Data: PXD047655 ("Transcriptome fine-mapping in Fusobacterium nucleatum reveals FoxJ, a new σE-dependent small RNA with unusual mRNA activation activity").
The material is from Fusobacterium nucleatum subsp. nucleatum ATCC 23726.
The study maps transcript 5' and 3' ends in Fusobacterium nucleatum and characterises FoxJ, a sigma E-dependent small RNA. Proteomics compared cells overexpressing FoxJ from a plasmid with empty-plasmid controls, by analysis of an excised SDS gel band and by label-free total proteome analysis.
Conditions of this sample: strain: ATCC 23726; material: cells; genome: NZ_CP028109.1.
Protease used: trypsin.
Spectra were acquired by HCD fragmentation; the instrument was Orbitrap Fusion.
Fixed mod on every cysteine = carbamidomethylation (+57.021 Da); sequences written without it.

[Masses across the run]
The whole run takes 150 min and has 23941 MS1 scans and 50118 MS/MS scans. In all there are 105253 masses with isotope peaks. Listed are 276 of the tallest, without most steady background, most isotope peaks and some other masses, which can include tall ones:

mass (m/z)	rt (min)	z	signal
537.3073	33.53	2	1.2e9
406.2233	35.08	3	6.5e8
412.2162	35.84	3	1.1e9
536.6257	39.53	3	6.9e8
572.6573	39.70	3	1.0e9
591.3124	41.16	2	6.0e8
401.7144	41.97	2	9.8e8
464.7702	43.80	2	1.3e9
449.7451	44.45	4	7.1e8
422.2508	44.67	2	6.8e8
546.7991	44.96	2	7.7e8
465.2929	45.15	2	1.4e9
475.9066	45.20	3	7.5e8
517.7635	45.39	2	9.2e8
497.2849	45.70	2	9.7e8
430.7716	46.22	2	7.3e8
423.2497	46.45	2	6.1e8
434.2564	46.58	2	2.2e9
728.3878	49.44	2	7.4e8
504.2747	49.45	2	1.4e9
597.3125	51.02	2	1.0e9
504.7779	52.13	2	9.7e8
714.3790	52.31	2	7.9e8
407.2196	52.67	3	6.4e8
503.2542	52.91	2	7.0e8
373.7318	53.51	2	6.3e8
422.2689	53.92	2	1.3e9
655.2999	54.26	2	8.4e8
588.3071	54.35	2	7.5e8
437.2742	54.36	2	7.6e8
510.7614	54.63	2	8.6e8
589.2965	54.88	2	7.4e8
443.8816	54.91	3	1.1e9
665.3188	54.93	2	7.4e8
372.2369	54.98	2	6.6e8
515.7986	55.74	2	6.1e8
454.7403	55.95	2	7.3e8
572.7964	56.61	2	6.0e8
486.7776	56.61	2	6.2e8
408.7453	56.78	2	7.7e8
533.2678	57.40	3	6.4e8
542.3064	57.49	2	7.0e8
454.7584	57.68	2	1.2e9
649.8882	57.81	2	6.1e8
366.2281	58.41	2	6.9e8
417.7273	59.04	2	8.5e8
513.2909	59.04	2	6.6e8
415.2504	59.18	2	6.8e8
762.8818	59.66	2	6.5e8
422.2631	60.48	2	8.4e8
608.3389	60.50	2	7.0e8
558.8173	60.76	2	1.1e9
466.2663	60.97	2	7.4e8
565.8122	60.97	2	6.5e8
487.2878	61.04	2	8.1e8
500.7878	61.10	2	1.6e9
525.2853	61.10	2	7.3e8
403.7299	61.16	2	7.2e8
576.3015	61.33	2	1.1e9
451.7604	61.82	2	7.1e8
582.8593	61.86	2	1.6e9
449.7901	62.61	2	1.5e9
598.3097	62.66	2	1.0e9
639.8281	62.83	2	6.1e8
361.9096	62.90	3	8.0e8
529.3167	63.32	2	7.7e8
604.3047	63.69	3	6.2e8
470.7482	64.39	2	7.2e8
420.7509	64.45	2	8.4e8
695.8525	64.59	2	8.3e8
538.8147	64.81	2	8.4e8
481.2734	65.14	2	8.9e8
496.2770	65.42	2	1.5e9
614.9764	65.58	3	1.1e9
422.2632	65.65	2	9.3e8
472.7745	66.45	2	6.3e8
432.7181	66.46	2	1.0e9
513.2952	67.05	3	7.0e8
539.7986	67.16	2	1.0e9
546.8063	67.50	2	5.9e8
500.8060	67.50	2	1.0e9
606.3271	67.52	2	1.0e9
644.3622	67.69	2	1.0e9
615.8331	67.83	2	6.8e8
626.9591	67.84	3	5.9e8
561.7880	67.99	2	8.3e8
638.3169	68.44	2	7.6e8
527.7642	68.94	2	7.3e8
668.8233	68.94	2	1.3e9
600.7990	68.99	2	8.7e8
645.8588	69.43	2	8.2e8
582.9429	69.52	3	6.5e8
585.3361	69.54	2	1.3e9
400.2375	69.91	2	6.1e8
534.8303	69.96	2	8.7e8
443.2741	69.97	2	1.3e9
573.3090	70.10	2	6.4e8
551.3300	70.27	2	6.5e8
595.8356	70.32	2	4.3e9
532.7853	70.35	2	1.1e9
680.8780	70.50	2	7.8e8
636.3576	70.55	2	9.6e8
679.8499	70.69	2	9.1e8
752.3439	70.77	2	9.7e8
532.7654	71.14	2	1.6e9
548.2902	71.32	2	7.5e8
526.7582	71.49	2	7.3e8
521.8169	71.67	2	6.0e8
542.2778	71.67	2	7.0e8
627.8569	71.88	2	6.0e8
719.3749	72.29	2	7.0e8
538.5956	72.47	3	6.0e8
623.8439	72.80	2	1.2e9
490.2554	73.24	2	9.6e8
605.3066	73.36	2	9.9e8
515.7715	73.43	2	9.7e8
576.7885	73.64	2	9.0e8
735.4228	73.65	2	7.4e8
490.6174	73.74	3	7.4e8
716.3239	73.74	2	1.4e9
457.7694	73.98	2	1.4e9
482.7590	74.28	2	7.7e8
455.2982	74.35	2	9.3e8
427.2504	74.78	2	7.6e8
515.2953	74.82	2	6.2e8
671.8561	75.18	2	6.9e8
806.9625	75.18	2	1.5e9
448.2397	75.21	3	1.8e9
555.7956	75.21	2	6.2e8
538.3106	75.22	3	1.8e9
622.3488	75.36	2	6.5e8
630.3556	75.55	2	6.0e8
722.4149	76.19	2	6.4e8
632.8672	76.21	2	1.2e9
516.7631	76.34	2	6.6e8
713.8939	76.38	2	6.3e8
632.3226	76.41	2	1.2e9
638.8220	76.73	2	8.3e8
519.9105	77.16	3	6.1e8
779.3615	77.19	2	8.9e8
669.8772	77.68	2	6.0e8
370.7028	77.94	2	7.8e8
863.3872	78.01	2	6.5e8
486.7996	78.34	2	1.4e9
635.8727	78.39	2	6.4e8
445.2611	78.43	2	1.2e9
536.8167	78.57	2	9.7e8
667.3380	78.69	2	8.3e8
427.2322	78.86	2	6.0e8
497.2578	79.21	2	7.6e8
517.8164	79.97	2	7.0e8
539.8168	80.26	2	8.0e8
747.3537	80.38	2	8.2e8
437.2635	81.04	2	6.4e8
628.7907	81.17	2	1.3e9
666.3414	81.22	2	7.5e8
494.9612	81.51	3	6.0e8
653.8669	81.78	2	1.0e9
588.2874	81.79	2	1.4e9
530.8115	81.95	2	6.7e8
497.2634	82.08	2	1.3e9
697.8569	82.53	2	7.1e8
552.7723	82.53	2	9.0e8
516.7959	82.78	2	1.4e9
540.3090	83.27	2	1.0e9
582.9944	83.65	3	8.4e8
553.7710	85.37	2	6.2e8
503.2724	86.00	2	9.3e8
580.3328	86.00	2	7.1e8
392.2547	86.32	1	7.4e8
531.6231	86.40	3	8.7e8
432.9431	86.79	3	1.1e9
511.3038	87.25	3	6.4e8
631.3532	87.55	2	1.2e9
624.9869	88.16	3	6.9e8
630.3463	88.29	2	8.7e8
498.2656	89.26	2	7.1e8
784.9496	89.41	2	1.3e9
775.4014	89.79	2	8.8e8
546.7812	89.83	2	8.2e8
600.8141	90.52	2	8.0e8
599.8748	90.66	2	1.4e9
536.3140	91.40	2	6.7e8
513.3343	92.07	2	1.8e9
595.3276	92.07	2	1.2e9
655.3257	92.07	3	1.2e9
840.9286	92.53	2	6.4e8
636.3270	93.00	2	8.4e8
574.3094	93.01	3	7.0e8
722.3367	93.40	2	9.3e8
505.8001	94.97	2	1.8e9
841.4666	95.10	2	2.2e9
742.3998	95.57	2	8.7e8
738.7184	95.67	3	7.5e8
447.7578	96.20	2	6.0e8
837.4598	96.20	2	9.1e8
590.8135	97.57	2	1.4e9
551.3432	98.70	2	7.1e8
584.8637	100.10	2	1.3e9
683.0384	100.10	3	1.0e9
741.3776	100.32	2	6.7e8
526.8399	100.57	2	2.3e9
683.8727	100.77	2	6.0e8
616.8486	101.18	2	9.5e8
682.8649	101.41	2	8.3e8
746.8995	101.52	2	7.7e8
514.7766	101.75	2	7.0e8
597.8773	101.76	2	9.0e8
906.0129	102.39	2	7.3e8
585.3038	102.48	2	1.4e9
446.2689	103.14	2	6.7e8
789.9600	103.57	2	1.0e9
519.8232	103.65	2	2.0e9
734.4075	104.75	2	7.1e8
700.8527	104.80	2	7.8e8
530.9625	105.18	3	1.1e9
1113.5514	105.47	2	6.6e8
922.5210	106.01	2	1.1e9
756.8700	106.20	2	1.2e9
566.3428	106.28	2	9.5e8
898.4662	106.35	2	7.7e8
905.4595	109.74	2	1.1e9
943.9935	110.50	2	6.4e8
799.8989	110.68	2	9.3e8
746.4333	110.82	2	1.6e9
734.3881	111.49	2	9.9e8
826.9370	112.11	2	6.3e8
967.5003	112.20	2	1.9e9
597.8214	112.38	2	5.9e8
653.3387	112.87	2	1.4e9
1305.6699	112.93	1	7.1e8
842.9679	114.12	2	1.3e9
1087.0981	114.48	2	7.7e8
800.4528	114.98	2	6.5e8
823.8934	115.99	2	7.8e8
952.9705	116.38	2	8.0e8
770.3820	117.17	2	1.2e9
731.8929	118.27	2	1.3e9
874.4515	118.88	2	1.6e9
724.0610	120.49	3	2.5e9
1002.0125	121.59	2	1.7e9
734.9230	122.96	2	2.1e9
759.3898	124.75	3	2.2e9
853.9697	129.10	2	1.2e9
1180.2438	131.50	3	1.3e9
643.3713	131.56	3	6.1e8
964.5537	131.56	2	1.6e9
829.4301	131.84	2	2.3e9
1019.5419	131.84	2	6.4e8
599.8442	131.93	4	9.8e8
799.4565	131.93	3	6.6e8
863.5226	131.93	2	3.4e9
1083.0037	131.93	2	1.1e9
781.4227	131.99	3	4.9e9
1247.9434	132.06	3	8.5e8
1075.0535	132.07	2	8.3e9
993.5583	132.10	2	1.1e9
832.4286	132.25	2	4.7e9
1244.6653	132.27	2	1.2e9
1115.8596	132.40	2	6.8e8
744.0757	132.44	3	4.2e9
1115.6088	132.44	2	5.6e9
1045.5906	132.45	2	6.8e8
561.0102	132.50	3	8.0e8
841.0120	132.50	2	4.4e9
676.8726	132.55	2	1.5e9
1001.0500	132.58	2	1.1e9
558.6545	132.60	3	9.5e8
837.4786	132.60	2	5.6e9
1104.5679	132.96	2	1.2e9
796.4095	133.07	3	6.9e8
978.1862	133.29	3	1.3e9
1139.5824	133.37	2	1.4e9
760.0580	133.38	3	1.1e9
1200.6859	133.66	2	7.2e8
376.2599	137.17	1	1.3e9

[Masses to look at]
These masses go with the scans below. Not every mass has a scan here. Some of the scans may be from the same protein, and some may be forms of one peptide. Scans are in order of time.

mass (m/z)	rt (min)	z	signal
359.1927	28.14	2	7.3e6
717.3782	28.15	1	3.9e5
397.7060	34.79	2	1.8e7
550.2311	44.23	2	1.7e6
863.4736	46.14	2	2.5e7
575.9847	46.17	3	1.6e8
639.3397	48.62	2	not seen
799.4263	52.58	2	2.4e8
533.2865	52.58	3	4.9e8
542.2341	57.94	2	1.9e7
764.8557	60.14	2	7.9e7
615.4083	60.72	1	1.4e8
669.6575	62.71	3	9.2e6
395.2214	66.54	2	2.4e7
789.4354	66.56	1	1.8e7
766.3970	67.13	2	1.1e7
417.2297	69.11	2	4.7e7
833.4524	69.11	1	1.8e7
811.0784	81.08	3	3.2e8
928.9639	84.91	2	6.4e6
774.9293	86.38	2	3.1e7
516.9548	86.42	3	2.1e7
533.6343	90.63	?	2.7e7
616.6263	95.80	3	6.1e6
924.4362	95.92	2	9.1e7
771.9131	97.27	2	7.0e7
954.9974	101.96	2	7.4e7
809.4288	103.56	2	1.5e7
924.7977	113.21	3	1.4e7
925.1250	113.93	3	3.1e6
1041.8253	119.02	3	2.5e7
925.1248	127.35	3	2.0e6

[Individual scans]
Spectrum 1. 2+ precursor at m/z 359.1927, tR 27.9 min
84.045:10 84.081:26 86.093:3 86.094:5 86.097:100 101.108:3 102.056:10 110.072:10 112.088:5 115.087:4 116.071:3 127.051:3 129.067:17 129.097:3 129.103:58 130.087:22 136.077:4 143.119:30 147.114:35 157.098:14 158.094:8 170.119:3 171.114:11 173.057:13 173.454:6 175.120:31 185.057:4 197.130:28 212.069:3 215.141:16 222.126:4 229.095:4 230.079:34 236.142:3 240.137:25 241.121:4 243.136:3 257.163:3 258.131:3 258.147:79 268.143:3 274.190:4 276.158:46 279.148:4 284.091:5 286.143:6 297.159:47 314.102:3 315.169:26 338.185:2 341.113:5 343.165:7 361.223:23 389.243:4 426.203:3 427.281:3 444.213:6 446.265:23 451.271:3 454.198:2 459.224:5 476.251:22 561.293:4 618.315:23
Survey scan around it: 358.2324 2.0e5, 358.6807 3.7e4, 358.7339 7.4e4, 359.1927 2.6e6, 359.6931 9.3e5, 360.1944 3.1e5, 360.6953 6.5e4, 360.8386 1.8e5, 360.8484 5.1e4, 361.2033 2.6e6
Best candidate: VGDGIEK
Assignment confidence: very high, 99%
Peak assignments: 86.097 L/I immonium | 258.147 y2-H2O | 129.103 a2 | 276.158 y2 | 147.114 y1 | 230.079 int(GDG) | 143.119 int(GI-CO) | 84.081 K-NH3 immonium | 618.315 y6 | 446.265 y4 | 130.087 y1-NH3 | 215.141 int(IE-CO) | 157.098 b2 | 173.057 int(GD) | 171.114 int(GI) | 102.056 E immonium | 84.045 E-H2O immonium | 343.165 int(GDGI) | 286.143 int(DGI) | 561.293 y5 | 389.243 y3 | 243.136 int(IE) | 101.108 K immonium

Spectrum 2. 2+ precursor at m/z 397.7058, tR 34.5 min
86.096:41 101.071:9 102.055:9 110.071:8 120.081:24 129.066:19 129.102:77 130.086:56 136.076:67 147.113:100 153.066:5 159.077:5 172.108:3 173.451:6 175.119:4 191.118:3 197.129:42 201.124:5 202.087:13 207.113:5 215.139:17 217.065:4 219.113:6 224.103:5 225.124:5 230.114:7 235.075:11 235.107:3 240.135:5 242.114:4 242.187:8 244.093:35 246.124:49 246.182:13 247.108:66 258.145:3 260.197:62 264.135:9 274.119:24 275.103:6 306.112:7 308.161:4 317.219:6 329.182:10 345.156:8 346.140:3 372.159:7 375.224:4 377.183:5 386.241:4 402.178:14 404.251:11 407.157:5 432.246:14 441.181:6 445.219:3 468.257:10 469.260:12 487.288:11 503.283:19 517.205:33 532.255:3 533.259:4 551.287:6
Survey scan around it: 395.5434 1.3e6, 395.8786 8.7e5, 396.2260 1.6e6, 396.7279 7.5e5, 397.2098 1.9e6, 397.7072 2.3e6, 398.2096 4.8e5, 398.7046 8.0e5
Best candidate: QYAGDIK
Assignment confidence: very high, 99%
Peak assignments: 147.113 y1 | 129.102 y1-H2O | 136.076 Y immonium | 260.197 y2 | 130.086 y1-NH3 | 86.096 L/I immonium | 244.093 int(AGD) | 517.205 b5-H2O | 274.119 b2-H2O | 129.066 int(AG) | 503.283 y5 | 402.178 b4-H2O | 432.246 y4 | 101.071 a1 | 264.135 a2 | 242.187 y2-H2O | 345.156 b3-H2O | 275.103 b2-NH3 | 207.113 int(YA-CO) | 407.157 int(YAGD) | 375.224 y3 | 346.140 b3-NH3 | 235.107 int(YA)

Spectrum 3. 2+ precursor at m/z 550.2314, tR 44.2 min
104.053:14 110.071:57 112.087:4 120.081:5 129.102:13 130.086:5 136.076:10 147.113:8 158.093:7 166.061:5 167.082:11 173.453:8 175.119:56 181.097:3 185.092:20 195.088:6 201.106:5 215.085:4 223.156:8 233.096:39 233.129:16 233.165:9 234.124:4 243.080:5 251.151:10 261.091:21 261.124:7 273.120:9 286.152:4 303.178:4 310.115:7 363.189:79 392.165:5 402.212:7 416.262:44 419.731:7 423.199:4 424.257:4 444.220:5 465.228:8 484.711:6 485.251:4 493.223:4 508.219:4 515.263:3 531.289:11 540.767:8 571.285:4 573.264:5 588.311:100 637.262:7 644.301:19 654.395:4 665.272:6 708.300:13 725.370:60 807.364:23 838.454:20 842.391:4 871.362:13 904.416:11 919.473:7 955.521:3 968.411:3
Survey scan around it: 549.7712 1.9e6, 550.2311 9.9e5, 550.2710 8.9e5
Best candidate: MPYAEAM[+15.9949]DR
Assignment confidence: very high, 99%
Peak assignments: 175.119 y1 | 807.364 y7-CH4SO | 644.301 y6-CH4SO | 104.053 M immonium | 708.300 y6 | 871.362 y7 | 904.416 y8-CH4SO | 136.076 Y immonium | 273.120 y2-NH3 | 158.093 y1-NH3 | 637.262 y5 | 484.711 y8^2+ | 573.264 y5-CH4SO | 444.220 y4-CH4SO | 392.165 b3 | 201.106 a2 | 508.219 y4 | 112.087 R-NH3 immonium | 968.411 y8
Apparently also in the isolation window: EMLHGDLQR (2+, m/z 549.77): 261.091 b2 | 303.178 y2 | 416.262 y3 | 531.289 y4 | 588.311 y5 | 725.370 y6 | 838.454 y7

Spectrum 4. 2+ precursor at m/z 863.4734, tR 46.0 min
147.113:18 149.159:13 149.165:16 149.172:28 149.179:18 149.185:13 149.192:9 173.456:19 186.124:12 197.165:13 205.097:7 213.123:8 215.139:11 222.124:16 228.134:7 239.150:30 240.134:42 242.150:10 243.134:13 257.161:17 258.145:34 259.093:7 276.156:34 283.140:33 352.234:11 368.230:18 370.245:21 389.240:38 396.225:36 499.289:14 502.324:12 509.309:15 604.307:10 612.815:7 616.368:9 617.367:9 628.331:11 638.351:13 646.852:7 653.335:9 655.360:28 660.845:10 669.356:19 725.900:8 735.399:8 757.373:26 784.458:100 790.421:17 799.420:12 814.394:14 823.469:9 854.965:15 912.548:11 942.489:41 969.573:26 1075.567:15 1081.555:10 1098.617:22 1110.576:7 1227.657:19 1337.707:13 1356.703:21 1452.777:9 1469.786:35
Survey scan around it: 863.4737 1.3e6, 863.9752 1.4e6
Best candidate: KQLEEEGKPANIIEK
Assignment confidence: very high, 99%
Peak assignments: 784.458 y7 | 240.134 b2-NH3 | 942.489 b8 | 389.240 y3 | 396.225 int(PANI) | 1469.786 y13 | 276.156 y2 | 258.145 y2-H2O | 283.140 int(PAN) | 239.150 b2-H2O | 969.573 y9 | 757.373 b6 | 1098.617 y10 | 370.245 b3 | 1356.703 y12 | 1227.657 y11 | 669.356 b12^2+ | 147.113 y1 | 257.161 b2 | 790.421 b14^2+ | 854.965 precursor-NH3^2+ | 509.309 int(PANII) | 499.289 b4 | 814.394 b7 | 1337.707 b12 | 243.134 int(LE) | 638.351 int(PANIIE) | 502.324 y4 | 186.124 int(GK) | 799.420 y14^2+ | 352.234 b3-H2O | 628.331 b5 | 912.548 y8 | 215.139 int(LE-CO) | 604.307 b11-NH3^2+ | 660.845 b12-NH3^2+ | 242.150 int(QL) | 616.368 y5 | 735.399 y13^2+ | 725.900 b13^2+ | 259.093 int(EE) | 1110.576 b10 | 228.134 int(NI) | 612.815 b11^2+

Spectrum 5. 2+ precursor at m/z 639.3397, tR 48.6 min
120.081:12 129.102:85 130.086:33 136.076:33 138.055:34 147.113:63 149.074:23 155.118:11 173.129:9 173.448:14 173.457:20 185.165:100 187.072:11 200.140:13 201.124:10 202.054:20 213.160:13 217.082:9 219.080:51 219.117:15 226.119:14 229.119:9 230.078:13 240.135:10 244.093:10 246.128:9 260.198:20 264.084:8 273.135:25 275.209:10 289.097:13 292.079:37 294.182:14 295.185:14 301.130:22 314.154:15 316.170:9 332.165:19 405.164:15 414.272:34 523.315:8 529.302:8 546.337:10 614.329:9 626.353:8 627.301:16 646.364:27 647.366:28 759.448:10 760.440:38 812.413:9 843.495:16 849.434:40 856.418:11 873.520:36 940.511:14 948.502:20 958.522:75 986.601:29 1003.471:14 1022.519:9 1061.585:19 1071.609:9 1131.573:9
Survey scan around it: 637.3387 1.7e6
Best candidate: MCLIVDRDKK
Assignment confidence: very high, 99%
Peak assignments: 129.102 y1-H2O | 147.113 y1 | 760.440 y6 | 292.079 b2 | 873.520 y7 | 130.086 y1-NH3 | 986.601 y8 | 405.164 b3 | 1003.471 b8 | 546.337 y4 | 275.209 y2 | 1131.573 b9 | 264.084 a2

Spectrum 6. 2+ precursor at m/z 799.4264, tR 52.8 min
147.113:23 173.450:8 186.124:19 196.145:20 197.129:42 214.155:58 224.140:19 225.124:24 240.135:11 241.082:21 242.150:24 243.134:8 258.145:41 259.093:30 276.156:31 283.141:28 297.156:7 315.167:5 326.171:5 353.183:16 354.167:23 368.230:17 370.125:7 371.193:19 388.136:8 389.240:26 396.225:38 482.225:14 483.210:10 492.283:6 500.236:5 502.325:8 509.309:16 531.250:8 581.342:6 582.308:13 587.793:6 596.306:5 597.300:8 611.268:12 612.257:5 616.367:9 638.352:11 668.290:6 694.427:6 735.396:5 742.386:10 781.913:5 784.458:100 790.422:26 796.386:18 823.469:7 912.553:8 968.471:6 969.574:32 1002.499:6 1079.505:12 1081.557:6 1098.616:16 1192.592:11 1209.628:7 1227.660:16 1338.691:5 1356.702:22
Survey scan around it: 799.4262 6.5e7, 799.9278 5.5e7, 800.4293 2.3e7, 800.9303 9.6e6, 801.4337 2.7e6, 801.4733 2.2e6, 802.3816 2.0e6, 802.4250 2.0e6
Compared with scan 4, this peptide measures about 128.09 Da lighter. The peaks in common include scan 4's y5, y7, y8, y9, y10, y11, y12 and y13^2+. Shifted by that mass: that scan's b3 to 242.150 (b2 here), b4 to 371.193 (b3 here), b5 to 500.236 (b4 here).
Best candidate: QLEEEGKPANIIEK
Assignment confidence: very high, 99%
Peak assignments: 784.458 y7 | 214.155 a2 | 258.145 y2-H2O | 396.225 int(PANI) | 969.574 y9 | 276.156 y2 | 259.093 int(EE) | 283.141 int(PAN) | 389.240 y3 | 790.422 precursor-H2O^2+ | 225.124 b2-NH3 | 242.150 b2 | 354.167 b3-NH3 | 147.113 y1 | 1356.702 y12 | 241.082 int(EE-H2O) | 371.193 b3 | 224.140 b2-H2O | 186.124 int(GK) | 796.386 b7-H2O | 509.309 int(PANII) | 1227.660 y11 | 353.183 b3-H2O | 1098.616 y10 | 482.225 b4-H2O | 611.268 b5-H2O | 1079.505 b10-NH3 | 638.352 int(PANIIE) | 1192.592 b11-NH3 | 483.210 b4-NH3 | 616.367 y5 | 912.553 y8 | 243.134 int(LE) | 502.325 y4 | 388.136 int(EEE) | 370.125 int(EEE-H2O) | 297.156 int(EGK-H2O) | 668.290 b6-H2O | 596.306 b11-H2O^2+ | 612.257 b5-NH3 | 1338.691 y12-H2O | 315.167 int(EGK) | 500.236 b4 | 735.396 y13^2+

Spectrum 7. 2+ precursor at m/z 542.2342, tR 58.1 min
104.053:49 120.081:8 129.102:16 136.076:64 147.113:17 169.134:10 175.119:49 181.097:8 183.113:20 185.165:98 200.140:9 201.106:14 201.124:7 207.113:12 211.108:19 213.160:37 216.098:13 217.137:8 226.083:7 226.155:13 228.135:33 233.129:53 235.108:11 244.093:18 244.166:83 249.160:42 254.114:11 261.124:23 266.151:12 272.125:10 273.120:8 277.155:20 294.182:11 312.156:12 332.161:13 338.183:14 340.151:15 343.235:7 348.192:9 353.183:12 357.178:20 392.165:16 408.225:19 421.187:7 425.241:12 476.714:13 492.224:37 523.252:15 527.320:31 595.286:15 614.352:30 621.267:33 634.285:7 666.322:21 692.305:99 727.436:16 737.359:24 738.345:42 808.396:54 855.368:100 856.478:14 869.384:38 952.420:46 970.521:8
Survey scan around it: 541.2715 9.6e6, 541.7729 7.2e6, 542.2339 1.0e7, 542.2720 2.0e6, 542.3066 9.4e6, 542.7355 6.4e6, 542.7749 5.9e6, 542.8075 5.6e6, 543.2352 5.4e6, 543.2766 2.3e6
Relative to scan 3, the neutral mass is about 15.99 Da lighter. Shared peaks include that scan's b3 and y1. Shifted by that mass: scan 3's y4 to 492.224, y5 to 621.267, y6 to 692.305, y7 to 855.368, y8 to 952.420.
Best candidate: MPYAEAMDR
Assignment confidence: very high, 99%
Peak assignments: 855.368 y7 | 692.305 y6 | 136.076 Y immonium | 104.053 M immonium | 175.119 y1 | 952.420 y8 | 492.224 y4 | 621.267 y5 | 392.165 b3 | 201.106 a2 | 476.714 y8^2+ | 332.161 int(PYA) | 254.114 int(AEA-H2O) | 272.125 int(AEA) | 273.120 y2-NH3 | 421.187 y3
Apparently also in the isolation window: VLMSQDNFK (2+, m/z 541.27): 147.113 y1 | 213.160 b2 | 294.182 y2 | 408.225 y3 | 523.252 y4 | 738.345 y6 | 869.384 y7

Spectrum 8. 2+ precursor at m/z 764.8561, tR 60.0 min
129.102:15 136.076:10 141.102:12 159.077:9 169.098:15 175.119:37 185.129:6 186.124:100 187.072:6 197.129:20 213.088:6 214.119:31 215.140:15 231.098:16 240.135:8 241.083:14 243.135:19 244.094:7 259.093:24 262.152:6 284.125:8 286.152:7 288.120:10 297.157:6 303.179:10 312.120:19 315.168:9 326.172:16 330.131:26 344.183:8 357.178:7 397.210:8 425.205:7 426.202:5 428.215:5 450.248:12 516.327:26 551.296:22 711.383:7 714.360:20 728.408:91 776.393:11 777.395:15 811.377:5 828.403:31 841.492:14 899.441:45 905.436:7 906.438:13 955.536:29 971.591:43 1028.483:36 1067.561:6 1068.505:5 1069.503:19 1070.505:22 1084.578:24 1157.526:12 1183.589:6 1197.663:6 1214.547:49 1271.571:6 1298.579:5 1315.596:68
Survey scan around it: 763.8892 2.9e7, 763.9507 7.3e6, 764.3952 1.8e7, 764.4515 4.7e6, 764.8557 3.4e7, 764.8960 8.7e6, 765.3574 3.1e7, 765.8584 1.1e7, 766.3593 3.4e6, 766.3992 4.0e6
Best candidate: NVTGEEANYTFQR
Assignment confidence: very high, 99%
Peak assignments: 186.124 a2 | 1315.596 y11 | 1214.547 y10 | 899.441 y7 | 175.119 y1 | 1028.483 y8 | 214.119 b2 | 828.403 y6 | 330.131 int(EEA) | 259.093 int(EE) | 551.296 y4 | 714.360 y5 | 312.120 int(EEA-H2O) | 231.098 int(EE-CO) | 241.083 int(EE-H2O) | 450.248 y3 | 1157.526 y9 | 136.076 Y immonium | 303.179 y2 | 288.120 int(TGE) | 159.077 int(TG) | 315.168 b3 | 286.152 y2-NH3 | 297.157 b3-H2O | 187.072 int(GE) | 1298.579 y11-NH3 | 811.377 y6-NH3

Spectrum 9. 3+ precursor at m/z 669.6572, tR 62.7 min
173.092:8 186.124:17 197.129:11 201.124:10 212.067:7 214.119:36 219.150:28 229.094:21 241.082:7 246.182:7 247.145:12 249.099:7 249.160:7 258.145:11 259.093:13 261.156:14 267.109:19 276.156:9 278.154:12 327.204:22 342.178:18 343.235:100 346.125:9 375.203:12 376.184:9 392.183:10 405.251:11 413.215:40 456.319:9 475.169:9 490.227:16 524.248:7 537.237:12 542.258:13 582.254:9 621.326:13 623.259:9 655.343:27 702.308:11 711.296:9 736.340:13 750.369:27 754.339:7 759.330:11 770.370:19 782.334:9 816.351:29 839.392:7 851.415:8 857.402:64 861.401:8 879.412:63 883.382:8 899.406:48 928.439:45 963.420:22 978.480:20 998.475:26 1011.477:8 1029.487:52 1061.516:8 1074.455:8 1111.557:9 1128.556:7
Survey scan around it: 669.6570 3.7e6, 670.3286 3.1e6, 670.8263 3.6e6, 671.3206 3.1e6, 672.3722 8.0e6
Best candidate: KYLSEEEVTASDLEHEK
Assignment confidence: very high, 99%
Peak assignments: 857.402 y7 | 879.412 b7 | 1029.487 y9 | 928.439 y8 | 413.215 y3 | 750.369 b6 | 655.343 y5 | 978.480 b8 | 770.370 y6 | 542.258 y4 | 621.326 b5 | 405.251 b3 | 258.145 y2-H2O | 475.169 int(SEEE) | 276.156 y2 | 346.125 int(SEE) | 851.415 a7 | 1061.516 b9-H2O | 861.401 b7-H2O | 1011.477 y9-H2O | 524.248 y4-H2O | 1128.556 y10 | 839.392 y7-H2O

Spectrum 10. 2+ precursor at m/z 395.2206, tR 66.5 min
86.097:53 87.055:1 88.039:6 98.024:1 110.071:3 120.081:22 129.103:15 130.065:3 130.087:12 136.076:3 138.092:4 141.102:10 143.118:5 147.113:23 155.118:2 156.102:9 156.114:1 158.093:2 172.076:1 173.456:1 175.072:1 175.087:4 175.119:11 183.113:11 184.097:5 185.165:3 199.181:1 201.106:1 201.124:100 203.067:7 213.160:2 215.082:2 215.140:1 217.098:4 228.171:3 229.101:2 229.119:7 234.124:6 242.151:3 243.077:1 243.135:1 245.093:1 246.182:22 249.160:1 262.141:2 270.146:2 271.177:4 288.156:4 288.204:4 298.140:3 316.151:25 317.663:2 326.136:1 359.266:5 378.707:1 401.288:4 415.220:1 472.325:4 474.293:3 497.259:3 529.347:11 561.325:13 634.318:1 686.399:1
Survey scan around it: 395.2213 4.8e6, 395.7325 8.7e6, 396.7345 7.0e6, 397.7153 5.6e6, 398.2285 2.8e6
Best candidate: DLSDIVK
Assignment confidence: very high, 99%
Peak assignments: 201.124 a2 | 86.097 L/I immonium | 316.151 b3 | 147.113 y1 | 246.182 y2 | 129.103 y1-H2O | 561.325 y5 | 130.087 y1-NH3 | 203.067 int(SD) | 229.119 b2 | 88.039 a1 | 359.266 y3 | 288.156 a3 | 185.165 int(IV-CO) | 228.171 y2-H2O | 474.293 y4 | 298.140 b3-H2O | 213.160 int(IV) | 175.072 int(SD-CO) | 415.220 int(SDIV)

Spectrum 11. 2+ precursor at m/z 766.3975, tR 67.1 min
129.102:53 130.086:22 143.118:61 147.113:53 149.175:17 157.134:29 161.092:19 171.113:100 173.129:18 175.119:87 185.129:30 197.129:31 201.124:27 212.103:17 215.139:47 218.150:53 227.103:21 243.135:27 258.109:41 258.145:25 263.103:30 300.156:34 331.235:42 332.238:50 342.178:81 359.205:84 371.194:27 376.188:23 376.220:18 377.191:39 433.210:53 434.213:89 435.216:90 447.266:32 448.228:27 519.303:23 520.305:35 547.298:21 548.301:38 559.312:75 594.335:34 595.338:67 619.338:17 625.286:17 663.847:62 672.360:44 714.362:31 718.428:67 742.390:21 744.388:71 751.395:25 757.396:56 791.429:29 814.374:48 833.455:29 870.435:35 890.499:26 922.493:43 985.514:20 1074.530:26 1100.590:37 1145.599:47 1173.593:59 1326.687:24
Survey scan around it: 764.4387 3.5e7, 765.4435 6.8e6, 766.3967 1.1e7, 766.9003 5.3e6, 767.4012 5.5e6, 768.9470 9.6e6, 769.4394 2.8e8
Best candidate: STPEGARDFLVPSR
Assignment confidence: very high, 99%
Peak assignments: 175.119 y1 | 359.205 y3 | 342.178 y3-NH3 | 559.312 y10^2+ | 718.428 y6 | 663.847 y12-NH3^2+ | 1173.593 b11 | 757.396 precursor-H2O^2+ | 814.374 b8 | 1145.599 a11 | 672.360 y12^2+ | 258.109 int(EGA) | 1100.590 y10-NH3 | 833.455 y7 | 1074.530 b10 | 258.145 a3 | 1326.687 y12-NH3 | 376.188 int(DFL) | 161.092 a2

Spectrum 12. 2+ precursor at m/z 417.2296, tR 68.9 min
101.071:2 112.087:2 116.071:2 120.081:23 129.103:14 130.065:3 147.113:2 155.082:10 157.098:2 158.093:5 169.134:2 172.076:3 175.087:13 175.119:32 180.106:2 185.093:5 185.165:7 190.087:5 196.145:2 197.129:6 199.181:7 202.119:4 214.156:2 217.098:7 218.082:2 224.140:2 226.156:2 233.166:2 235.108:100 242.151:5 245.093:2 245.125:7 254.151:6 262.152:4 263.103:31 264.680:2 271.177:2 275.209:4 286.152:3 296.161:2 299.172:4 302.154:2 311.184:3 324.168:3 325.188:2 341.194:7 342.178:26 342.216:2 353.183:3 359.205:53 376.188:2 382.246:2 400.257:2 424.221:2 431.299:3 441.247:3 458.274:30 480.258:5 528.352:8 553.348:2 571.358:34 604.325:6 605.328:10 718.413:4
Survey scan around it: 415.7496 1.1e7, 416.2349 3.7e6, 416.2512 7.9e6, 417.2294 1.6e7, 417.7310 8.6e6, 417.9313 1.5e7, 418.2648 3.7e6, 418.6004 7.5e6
Compared with scan 11, the neutral mass is about 698.34 Da lighter. Shared peaks include scan 11's y1 and y3. Moved by the same mass: that scan's b10 to 376.188 (b3 here).
Best candidate: DFLVPSR
Assignment confidence: very high, 99%
Peak assignments: 235.108 a2 | 359.205 y3 | 571.358 y5 | 175.119 y1 | 263.103 b2 | 458.274 y4 | 342.178 y3-NH3 | 120.081 F immonium | 341.194 y3-H2O | 245.125 y2-NH3 | 197.129 int(VP) | 185.093 int(PS) | 158.093 y1-NH3 | 262.152 y2 | 441.247 y4-NH3 | 112.087 R-NH3 immonium | 376.188 b3 | 245.093 b2-H2O | 157.098 int(PS-CO) | 169.134 int(VP-CO) | 553.348 y5-H2O

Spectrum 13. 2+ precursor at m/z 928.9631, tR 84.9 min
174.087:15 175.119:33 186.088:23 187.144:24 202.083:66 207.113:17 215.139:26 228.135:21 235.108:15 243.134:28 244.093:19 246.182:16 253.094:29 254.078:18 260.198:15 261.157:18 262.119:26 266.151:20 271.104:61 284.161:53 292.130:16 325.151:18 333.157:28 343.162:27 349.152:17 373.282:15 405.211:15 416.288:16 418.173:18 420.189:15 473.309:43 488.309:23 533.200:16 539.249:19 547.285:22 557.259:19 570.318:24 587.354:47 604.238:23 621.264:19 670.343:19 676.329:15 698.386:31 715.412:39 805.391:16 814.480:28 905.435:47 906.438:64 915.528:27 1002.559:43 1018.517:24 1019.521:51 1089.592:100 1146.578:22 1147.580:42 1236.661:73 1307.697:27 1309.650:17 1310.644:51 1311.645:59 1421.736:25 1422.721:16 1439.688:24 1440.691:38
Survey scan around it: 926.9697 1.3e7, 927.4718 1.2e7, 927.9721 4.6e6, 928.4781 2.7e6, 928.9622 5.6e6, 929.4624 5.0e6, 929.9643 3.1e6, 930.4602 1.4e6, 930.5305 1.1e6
Best candidate: NSSFNAFSSTVQNGGLVK
Assignment confidence: very high, 99%
Peak assignments: 1089.592 y11 | 1236.661 y12 | 202.083 b2 | 271.104 b3-H2O | 587.354 y6 | 1002.559 y10 | 473.309 y5 | 715.412 y7 | 698.386 y7-NH3 | 333.157 int(FNA) | 814.480 y8 | 915.528 y9 | 1307.697 y13 | 262.119 int(FN) | 1421.736 y14 | 186.088 int(NA) | 604.238 b6-NH3 | 228.135 int(VQ) | 621.264 b6 | 418.173 b4-H2O | 207.113 int(SF-CO) | 349.152 int(SFN) | 246.182 y2 | 533.200 b5-NH3 | 416.288 y4 | 174.087 a2 | 235.108 int(SF) | 420.189 int(SFNA)

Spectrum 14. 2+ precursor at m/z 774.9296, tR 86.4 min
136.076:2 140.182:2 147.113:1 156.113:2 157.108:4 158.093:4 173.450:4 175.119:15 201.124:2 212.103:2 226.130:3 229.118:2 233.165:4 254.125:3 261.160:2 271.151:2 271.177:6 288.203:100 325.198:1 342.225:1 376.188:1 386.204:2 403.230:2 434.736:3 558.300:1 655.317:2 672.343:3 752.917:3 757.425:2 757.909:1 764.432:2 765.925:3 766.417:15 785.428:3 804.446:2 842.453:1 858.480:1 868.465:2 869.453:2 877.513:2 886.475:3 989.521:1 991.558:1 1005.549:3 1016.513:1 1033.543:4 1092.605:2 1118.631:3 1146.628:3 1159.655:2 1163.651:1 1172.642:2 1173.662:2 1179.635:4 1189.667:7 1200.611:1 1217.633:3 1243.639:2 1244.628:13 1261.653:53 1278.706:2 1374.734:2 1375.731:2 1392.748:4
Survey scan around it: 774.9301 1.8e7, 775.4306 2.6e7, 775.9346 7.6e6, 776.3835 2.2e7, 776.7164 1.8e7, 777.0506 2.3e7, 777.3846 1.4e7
Best candidate: RNVSTNLTFIDLR
Assignment confidence: very high, 99%
Peak assignments: 288.203 y2 | 1261.653 b11 | 175.119 y1 | 766.417 precursor-NH3^2+ | 1244.628 b11-NH3 | 271.177 y2-NH3 | 157.108 y1-H2O | 1392.748 y12 | 1179.635 y10 | 1033.543 b9 | 233.165 int(FI-CO) | 158.093 y1-NH3 | 254.125 b2-NH3 | 886.475 b8 | 1005.549 a9 | 672.343 b6 | 1146.628 b10 | 785.428 b7 | 1118.631 a10 | 765.925 precursor-H2O^2+ | 434.736 b8-H2O^2+ | 201.124 int(ID-CO) | 868.465 b8-H2O | 386.204 y3-NH3 | 1278.706 y11 | 261.160 int(FI) | 229.118 int(ID) | 1375.731 y12-NH3 | 877.513 y7 | 403.230 y3 | 1243.639 b11-H2O | 869.453 b8-NH3 | 1092.605 y9 | 655.317 b6-NH3 | 1374.734 b12 | 271.151 b2 | 764.432 y6 | 376.188 int(FID) | 858.480 a8 | 558.300 b5 | 991.558 y8 | 1016.513 b9-NH3 | 342.225 a3

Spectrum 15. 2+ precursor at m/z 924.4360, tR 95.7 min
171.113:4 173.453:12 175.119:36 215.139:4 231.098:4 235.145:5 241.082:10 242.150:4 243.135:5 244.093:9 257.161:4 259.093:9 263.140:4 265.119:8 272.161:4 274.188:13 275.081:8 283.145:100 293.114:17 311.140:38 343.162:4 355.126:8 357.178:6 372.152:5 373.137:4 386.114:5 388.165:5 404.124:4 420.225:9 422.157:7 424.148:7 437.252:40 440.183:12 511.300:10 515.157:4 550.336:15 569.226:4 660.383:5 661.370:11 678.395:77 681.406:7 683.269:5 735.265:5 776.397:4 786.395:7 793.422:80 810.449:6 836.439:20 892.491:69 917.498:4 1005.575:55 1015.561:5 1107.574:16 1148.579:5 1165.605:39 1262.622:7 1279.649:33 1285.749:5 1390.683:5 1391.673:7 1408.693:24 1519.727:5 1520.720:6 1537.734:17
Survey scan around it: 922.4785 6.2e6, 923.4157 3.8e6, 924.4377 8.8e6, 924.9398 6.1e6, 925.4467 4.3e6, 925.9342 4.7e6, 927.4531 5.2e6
Best candidate: FYEENCLVDQIYVR
Assignment confidence: very high, 99%
Peak assignments: 283.145 a2 | 793.422 y6 | 678.395 y5 | 892.491 y7 | 1005.575 y8 | 437.252 y3 | 1165.605 y9 | 311.140 b2 | 175.119 y1 | 1279.649 y10 | 1408.693 y11 | 293.114 int(YE) | 1537.734 y12 | 550.336 y4 | 274.188 y2 | 440.183 b3 | 661.370 y5-NH3 | 241.082 int(EE-H2O) | 244.093 int(EN) | 259.093 int(EE) | 420.225 y3-NH3 | 355.126 int(EEN-H2O) | 275.081 int(NC) | 265.119 int(YE-CO) | 1391.673 y11-NH3 | 422.157 int(YEE) | 1262.622 y10-NH3 | 357.178 int(DQI) | 1520.720 y12-NH3 | 235.145 int(YV-CO) | 1390.683 y11-H2O | 1519.727 y12-H2O | 1148.579 y9-NH3 | 386.114 int(ENC-H2O) | 388.165 int(NCL) | 683.269 b5 | 569.226 b4 | 343.162 int(VDQ) | 404.124 int(ENC) | 776.397 y6-NH3 | 373.137 int(EEN) | 231.098 int(EE-CO) | 257.161 y2-NH3 | 242.150 int(QI) | 263.140 int(YV)

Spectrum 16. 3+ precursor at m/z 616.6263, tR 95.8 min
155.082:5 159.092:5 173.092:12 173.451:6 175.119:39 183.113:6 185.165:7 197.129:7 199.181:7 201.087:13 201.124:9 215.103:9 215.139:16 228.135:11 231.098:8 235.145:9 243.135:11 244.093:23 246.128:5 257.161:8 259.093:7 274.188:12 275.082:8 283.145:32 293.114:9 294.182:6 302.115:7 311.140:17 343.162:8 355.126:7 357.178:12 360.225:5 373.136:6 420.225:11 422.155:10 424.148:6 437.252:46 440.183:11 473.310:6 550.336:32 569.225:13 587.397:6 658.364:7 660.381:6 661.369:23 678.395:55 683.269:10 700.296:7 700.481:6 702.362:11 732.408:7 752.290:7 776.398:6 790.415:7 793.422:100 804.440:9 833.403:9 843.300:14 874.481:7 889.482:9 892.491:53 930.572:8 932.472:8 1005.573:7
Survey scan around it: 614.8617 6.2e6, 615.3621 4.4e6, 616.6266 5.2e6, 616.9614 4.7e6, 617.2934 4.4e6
Same neutral mass as scan 15, in a different charge state and at about the same time. The peaks in common include scan 15's y1, y2, y3, y4, y5, y6, y7 and y8.
Best candidate: FYEENCLVDQIYVR
Assignment confidence: very high, 99%
Peak assignments: 793.422 y6 | 678.395 y5 | 892.491 y7 | 437.252 y3 | 175.119 y1 | 550.336 y4 | 283.145 a2 | 244.093 int(EN) | 661.369 y5-NH3 | 311.140 b2 | 843.300 b6 | 569.225 b4 | 274.188 y2 | 357.178 int(DQI) | 420.225 y3-NH3 | 440.183 b3 | 422.155 int(YEE) | 683.269 b5 | 215.103 int(VD) | 293.114 int(YE) | 343.162 int(VDQ) | 231.098 int(EE-CO) | 275.082 int(NC) | 257.161 y2-NH3 | 1005.573 y8 | 259.093 int(EE) | 874.481 y7-H2O | 355.126 int(EEN-H2O) | 373.136 int(EEN) | 776.398 y6-NH3

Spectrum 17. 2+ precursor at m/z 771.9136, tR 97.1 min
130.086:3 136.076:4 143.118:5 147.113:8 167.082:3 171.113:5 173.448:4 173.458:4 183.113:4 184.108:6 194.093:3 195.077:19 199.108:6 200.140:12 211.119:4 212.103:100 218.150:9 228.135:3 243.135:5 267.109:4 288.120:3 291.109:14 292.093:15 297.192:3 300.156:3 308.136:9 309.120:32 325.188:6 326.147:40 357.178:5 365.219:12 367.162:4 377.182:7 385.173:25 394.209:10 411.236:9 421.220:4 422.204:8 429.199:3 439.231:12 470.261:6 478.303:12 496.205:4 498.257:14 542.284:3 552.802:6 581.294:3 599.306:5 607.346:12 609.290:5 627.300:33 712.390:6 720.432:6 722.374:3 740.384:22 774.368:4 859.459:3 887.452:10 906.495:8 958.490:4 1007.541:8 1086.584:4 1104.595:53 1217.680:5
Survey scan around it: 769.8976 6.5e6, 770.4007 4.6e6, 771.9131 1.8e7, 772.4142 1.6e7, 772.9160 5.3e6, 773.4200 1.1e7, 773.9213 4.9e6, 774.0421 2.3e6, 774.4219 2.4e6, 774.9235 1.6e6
Best candidate: NPNIPTGEIEIFAK
Assignment confidence: very high, 99%
Peak assignments: 212.103 b2 | 1104.595 y10 | 326.147 b3 | 627.300 int(PTGEIE) | 309.120 b3-NH3 | 385.173 int(PTGE) | 195.077 b2-NH3 | 498.257 int(PTGEI) | 365.219 y3 | 439.231 b4 | 607.346 y5 | 478.303 y4 | 200.140 y2-H2O | 308.136 b3-H2O | 411.236 a4 | 218.150 y2 | 906.495 y8 | 1007.541 y9 | 147.113 y1 | 422.204 b4-NH3 | 720.432 y6 | 325.188 int(PNI) | 552.802 y10^2+ | 199.108 int(PT) | 184.108 a2 | 243.135 int(EI) | 171.113 int(PT-CO) | 1217.680 y11 | 1086.584 y10-H2O | 421.220 b4-H2O | 429.199 int(GEIE) | 288.120 int(TGE) | 228.135 int(NI) | 130.086 y1-NH3 | 300.156 int(GEI) | 194.093 b2-H2O

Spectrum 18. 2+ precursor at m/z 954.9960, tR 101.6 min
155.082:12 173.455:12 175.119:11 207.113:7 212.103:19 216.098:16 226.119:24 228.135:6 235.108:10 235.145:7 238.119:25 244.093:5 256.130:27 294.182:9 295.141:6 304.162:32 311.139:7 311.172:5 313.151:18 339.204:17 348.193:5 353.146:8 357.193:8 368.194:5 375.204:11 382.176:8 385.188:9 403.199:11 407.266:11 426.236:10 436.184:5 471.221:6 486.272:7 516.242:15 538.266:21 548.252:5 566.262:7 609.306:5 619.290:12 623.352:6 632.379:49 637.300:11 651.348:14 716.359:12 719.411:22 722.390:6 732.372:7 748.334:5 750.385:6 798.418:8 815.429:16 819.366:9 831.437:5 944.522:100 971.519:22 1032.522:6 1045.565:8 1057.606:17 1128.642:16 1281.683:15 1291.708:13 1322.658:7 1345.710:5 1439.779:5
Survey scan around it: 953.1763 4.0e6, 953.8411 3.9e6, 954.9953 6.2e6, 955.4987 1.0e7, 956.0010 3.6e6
Best candidate: TNPGTFYALPQSPQLFK
Assignment confidence: very high, 99%
Peak assignments: 944.522 y8 | 632.379 y5 | 256.130 int(PGT) | 238.119 int(PGT-H2O) | 719.411 y6 | 538.266 int(PQSPQ) | 313.151 b3 | 1057.606 y9 | 339.204 int(LPQ) | 216.098 b2 | 1128.642 y10 | 651.348 int(PQSPQL) | 1291.708 y11 | 407.266 y3 | 403.199 int(PGTF) | 637.300 int(PGTFYA) | 426.236 int(LPQS) | 294.182 y2 | 353.146 b4-NH3 | 382.176 int(FYA) | 566.262 int(PGTFY) | 486.272 int(PQLF) | 295.141 b3-H2O | 471.221 b5 | 348.193 int(YAL)

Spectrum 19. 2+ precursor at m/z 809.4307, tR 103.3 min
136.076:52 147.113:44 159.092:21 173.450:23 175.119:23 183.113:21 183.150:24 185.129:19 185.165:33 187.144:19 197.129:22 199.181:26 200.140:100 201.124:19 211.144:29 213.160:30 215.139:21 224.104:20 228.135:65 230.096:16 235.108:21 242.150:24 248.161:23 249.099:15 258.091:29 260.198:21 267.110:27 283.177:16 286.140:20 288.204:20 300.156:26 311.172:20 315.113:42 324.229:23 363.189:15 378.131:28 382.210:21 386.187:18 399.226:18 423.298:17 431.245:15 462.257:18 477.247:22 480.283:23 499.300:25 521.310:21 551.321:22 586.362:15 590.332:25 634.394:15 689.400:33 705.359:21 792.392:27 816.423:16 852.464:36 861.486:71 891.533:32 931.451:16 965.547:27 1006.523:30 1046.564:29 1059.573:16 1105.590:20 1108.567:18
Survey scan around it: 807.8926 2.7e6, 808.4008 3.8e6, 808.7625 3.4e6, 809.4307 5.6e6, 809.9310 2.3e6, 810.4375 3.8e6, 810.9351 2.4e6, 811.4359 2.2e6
Best candidate: NIGEVVTLSGWVDTK
Assignment confidence: very high, 99%
Peak assignments: 200.140 a2 | 228.135 b2 | 147.113 y1 | 1006.523 y9 | 792.392 y7 | 300.156 int(IGE) | 248.161 y2 | 705.359 y6 | 159.092 W immonium | 286.140 int(GEV) | 1105.590 y10 | 399.226 int(IGEV) | 462.257 y4 | 363.189 y3
Apparently also in the isolation window: EHPLIVYIPCGVGGAPGGVAYGLK (3+, m/z 808.77): 260.198 y2 | 267.110 b2 | 477.247 b4 | 480.283 y4 | 551.321 y5 | 590.332 b5 | 689.400 b6 | 852.464 b7 | 861.486 y9 | 965.547 b8 | 1046.564 y12

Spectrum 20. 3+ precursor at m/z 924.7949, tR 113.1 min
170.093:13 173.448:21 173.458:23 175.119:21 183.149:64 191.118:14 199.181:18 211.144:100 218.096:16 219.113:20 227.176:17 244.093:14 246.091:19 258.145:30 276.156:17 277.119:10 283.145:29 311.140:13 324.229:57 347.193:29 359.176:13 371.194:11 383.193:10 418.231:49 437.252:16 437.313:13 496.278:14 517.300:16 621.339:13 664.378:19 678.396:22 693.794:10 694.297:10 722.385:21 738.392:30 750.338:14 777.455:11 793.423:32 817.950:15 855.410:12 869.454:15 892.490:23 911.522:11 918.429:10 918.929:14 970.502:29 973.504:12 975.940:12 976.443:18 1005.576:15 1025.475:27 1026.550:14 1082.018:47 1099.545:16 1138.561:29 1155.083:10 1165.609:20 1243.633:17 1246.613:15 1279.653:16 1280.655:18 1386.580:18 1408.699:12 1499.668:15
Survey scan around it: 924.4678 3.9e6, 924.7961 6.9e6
Relative to scan 15, this peptide measures about 924.51 Da heavier. Shared peaks include that scan's y3, y5, y6, y7, y8, y9, y10 and y11.
Best candidate: ILTGKM[+15.9949]HKFYEENCLVDQIYVR
Assignment confidence: high, 90%
Peak assignments: 793.423 y6 | 892.490 y7 | 678.396 y5 | 175.119 y1 | 1165.609 y9 | 199.181 a2 | 1280.655 y10 isotope | 227.176 b2 | 1279.653 y10 | 437.252 y3 | 1005.576 y8 | 1408.699 y11

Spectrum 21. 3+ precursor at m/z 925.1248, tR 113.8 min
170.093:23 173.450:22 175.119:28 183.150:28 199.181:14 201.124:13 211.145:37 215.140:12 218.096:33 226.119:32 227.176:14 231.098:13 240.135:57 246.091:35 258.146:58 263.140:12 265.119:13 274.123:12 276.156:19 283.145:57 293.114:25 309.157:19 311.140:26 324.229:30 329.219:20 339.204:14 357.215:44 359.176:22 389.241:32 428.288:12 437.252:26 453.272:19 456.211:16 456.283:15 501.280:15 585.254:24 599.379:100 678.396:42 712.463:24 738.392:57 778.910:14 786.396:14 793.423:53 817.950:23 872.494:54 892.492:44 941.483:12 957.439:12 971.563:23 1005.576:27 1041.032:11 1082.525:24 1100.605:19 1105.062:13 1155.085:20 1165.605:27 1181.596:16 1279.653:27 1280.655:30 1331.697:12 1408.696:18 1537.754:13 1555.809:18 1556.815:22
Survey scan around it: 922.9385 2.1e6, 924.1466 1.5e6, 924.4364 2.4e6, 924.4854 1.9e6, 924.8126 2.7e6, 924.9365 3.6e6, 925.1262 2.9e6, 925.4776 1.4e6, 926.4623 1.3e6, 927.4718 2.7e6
Best candidate: ILTGKM[+15.9949]HKFYEENCLVDQIYVR isolated at M+1
Assignment confidence: high, 85%
Also possible: ILTGKM[+15.9949]HKFYEEN[+0.9840]CLVDQIYVR [very low, 5%]
The 1 Da shift has two readings: isotope or deamidation.
Peak assignments, assuming the first: 793.423 y6 | 892.492 y7 | 678.396 y5 | 1280.655 y10 isotope | 175.119 y1 | 1005.576 y8 | 1165.605 y9 | 1279.653 y10 | 437.252 y3 | 1408.696 y11 | 227.176 b2 | 199.181 a2

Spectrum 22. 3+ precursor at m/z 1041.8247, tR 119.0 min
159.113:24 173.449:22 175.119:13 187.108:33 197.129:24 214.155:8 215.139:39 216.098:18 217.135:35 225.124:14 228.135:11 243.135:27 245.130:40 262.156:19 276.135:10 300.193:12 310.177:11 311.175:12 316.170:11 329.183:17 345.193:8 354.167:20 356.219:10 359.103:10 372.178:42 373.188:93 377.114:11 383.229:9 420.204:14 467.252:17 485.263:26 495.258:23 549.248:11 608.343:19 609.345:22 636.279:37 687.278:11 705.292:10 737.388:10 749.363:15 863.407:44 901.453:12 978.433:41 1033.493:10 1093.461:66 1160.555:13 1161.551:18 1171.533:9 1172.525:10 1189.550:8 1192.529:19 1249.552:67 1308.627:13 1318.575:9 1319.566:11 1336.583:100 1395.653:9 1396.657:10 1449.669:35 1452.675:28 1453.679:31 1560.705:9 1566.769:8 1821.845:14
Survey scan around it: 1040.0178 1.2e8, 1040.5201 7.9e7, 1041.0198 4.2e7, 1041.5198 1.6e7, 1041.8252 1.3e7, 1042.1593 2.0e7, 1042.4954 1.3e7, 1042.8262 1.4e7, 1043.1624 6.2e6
Best candidate: EIEILNTCDTLPFQISGVDDNLSENMR
Assignment confidence: very high, 99%
Peak assignments: 1336.583 y12 | 373.188 int(PFQ) | 1249.552 y11 | 1093.461 y9 | 863.407 y7 | 372.178 b3 | 978.433 y8 | 245.130 int(PF) | 215.139 a2 | 636.279 y5 | 1449.669 y13 | 217.135 int(PF-CO) | 243.135 b2 | 485.263 b4 | 354.167 b3-H2O | 1192.529 y10 | 216.098 int(NT) | 1161.551 a10 | 467.252 b4-H2O | 329.183 int(LNT) | 749.363 y6 | 1821.845 y16 | 225.124 b2-H2O | 420.204 y3 | 175.119 y1 | 311.175 int(LNT-H2O) | 1319.566 y12-NH3 | 549.248 y4 | 377.114 int(TCD) | 228.135 int(LN) | 276.135 int(FQ) | 1172.525 b10-NH3 | 356.219 int(IEI) | 359.103 int(TCD-H2O) | 1560.705 y14-NH3 | 1171.533 b10-H2O | 1318.575 y12-H2O | 1189.550 b10

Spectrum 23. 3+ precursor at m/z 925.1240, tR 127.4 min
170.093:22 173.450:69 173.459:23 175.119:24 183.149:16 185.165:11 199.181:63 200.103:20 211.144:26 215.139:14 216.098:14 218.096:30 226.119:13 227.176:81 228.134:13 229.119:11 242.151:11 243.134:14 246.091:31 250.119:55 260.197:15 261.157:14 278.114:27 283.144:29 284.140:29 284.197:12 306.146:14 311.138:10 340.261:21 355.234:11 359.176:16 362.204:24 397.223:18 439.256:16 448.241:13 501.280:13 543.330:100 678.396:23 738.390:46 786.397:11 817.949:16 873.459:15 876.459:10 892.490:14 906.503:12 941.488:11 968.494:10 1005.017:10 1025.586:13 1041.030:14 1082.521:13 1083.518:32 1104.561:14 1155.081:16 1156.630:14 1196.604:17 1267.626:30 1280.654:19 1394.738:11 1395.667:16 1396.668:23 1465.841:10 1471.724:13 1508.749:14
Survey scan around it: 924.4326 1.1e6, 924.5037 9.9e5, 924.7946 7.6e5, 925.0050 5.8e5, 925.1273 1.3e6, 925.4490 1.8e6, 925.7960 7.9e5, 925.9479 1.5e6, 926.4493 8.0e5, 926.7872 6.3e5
Compared with scan 20, the neutral mass is about 0.99 Da heavier. Shared peaks include scan 20's b2, y1, y5 and y7.
Best candidate: ILTGKM[+15.9949]HKFYEEN[+0.9840]CLVDQIYVR
Assignment confidence: low, 55%
Also possible: other [low, 45%]
Peak assignments: 227.176 b2 | 199.181 a2 | 175.119 y1 | 678.396 y5 | 892.490 y7

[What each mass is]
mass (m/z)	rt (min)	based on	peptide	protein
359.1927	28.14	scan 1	VGDGIEK	tsf
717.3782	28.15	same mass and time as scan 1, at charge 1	VGDGIEK	tsf
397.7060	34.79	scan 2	QYAGDIK	tsf
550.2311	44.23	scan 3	MPYAEAM[+15.9949]DR	aspS
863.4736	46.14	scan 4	KQLEEEGKPANIIEK	tsf
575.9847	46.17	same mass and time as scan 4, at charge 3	KQLEEEGKPANIIEK	tsf
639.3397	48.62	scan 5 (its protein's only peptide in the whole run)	MCLIVDRDKK	Abortive phage resistance protein (D5REN1) (rests on one peptide)
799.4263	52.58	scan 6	QLEEEGKPANIIEK	tsf
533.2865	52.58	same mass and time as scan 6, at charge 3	QLEEEGKPANIIEK	tsf
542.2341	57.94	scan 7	MPYAEAMDR	aspS
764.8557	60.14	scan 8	NVTGEEANYTFQR	a variant or close relative of aspS
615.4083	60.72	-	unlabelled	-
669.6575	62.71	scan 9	KYLSEEEVTASDLEHEK	tsf
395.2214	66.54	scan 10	DLSDIVK	a variant or close relative of aspS
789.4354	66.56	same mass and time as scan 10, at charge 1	DLSDIVK	a variant or close relative of aspS
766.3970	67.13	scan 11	STPEGARDFLVPSR	aspS
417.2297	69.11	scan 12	DFLVPSR	aspS
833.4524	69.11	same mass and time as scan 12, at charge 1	DFLVPSR	aspS
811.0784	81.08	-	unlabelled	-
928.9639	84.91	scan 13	NSSFNAFSSTVQNGGLVK	aspS
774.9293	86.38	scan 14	RNVSTNLTFIDLR	aspS
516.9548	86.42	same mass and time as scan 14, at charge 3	RNVSTNLTFIDLR	aspS
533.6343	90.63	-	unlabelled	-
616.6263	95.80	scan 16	FYEENCLVDQIYVR	tsf
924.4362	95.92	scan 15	FYEENCLVDQIYVR	tsf
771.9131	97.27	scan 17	NPNIPTGEIEIFAK	a variant or close relative of aspS
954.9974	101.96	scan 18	TNPGTFYALPQSPQLFK	aspS
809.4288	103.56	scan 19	NIGEVVTLSGWVDTK	aspS
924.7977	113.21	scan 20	ILTGKM[+15.9949]HKFYEENCLVDQIYVR	tsf
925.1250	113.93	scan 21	ILTGKM[+15.9949]HKFYEENCLVDQIYVR isolated at M+1	tsf
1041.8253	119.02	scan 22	EIEILNTCDTLPFQISGVDDNLSENMR	a variant or close relative of aspS
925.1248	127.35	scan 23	ILTGKM[+15.9949]HKFYEEN[+0.9840]CLVDQIYVR (uncertain)	tsf, if the peptide is right

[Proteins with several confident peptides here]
- Scans 1, 2, 4, 6, 9, 15, 16, 20 and 21: 7 peptides of Elongation factor Ts (tsf, Q8R600). These scans cover residues 195-211, 216-252, 261-267 and 276-282 of its 297 residues. Scan 23 may belong here too.
- Scans 3, 7, 8, 10, 11, 12, 13, 14, 17, 18, 19 and 22: 11 peptides of Aspartate--tRNA ligase (aspS, Q8RGJ4) or of its close relatives.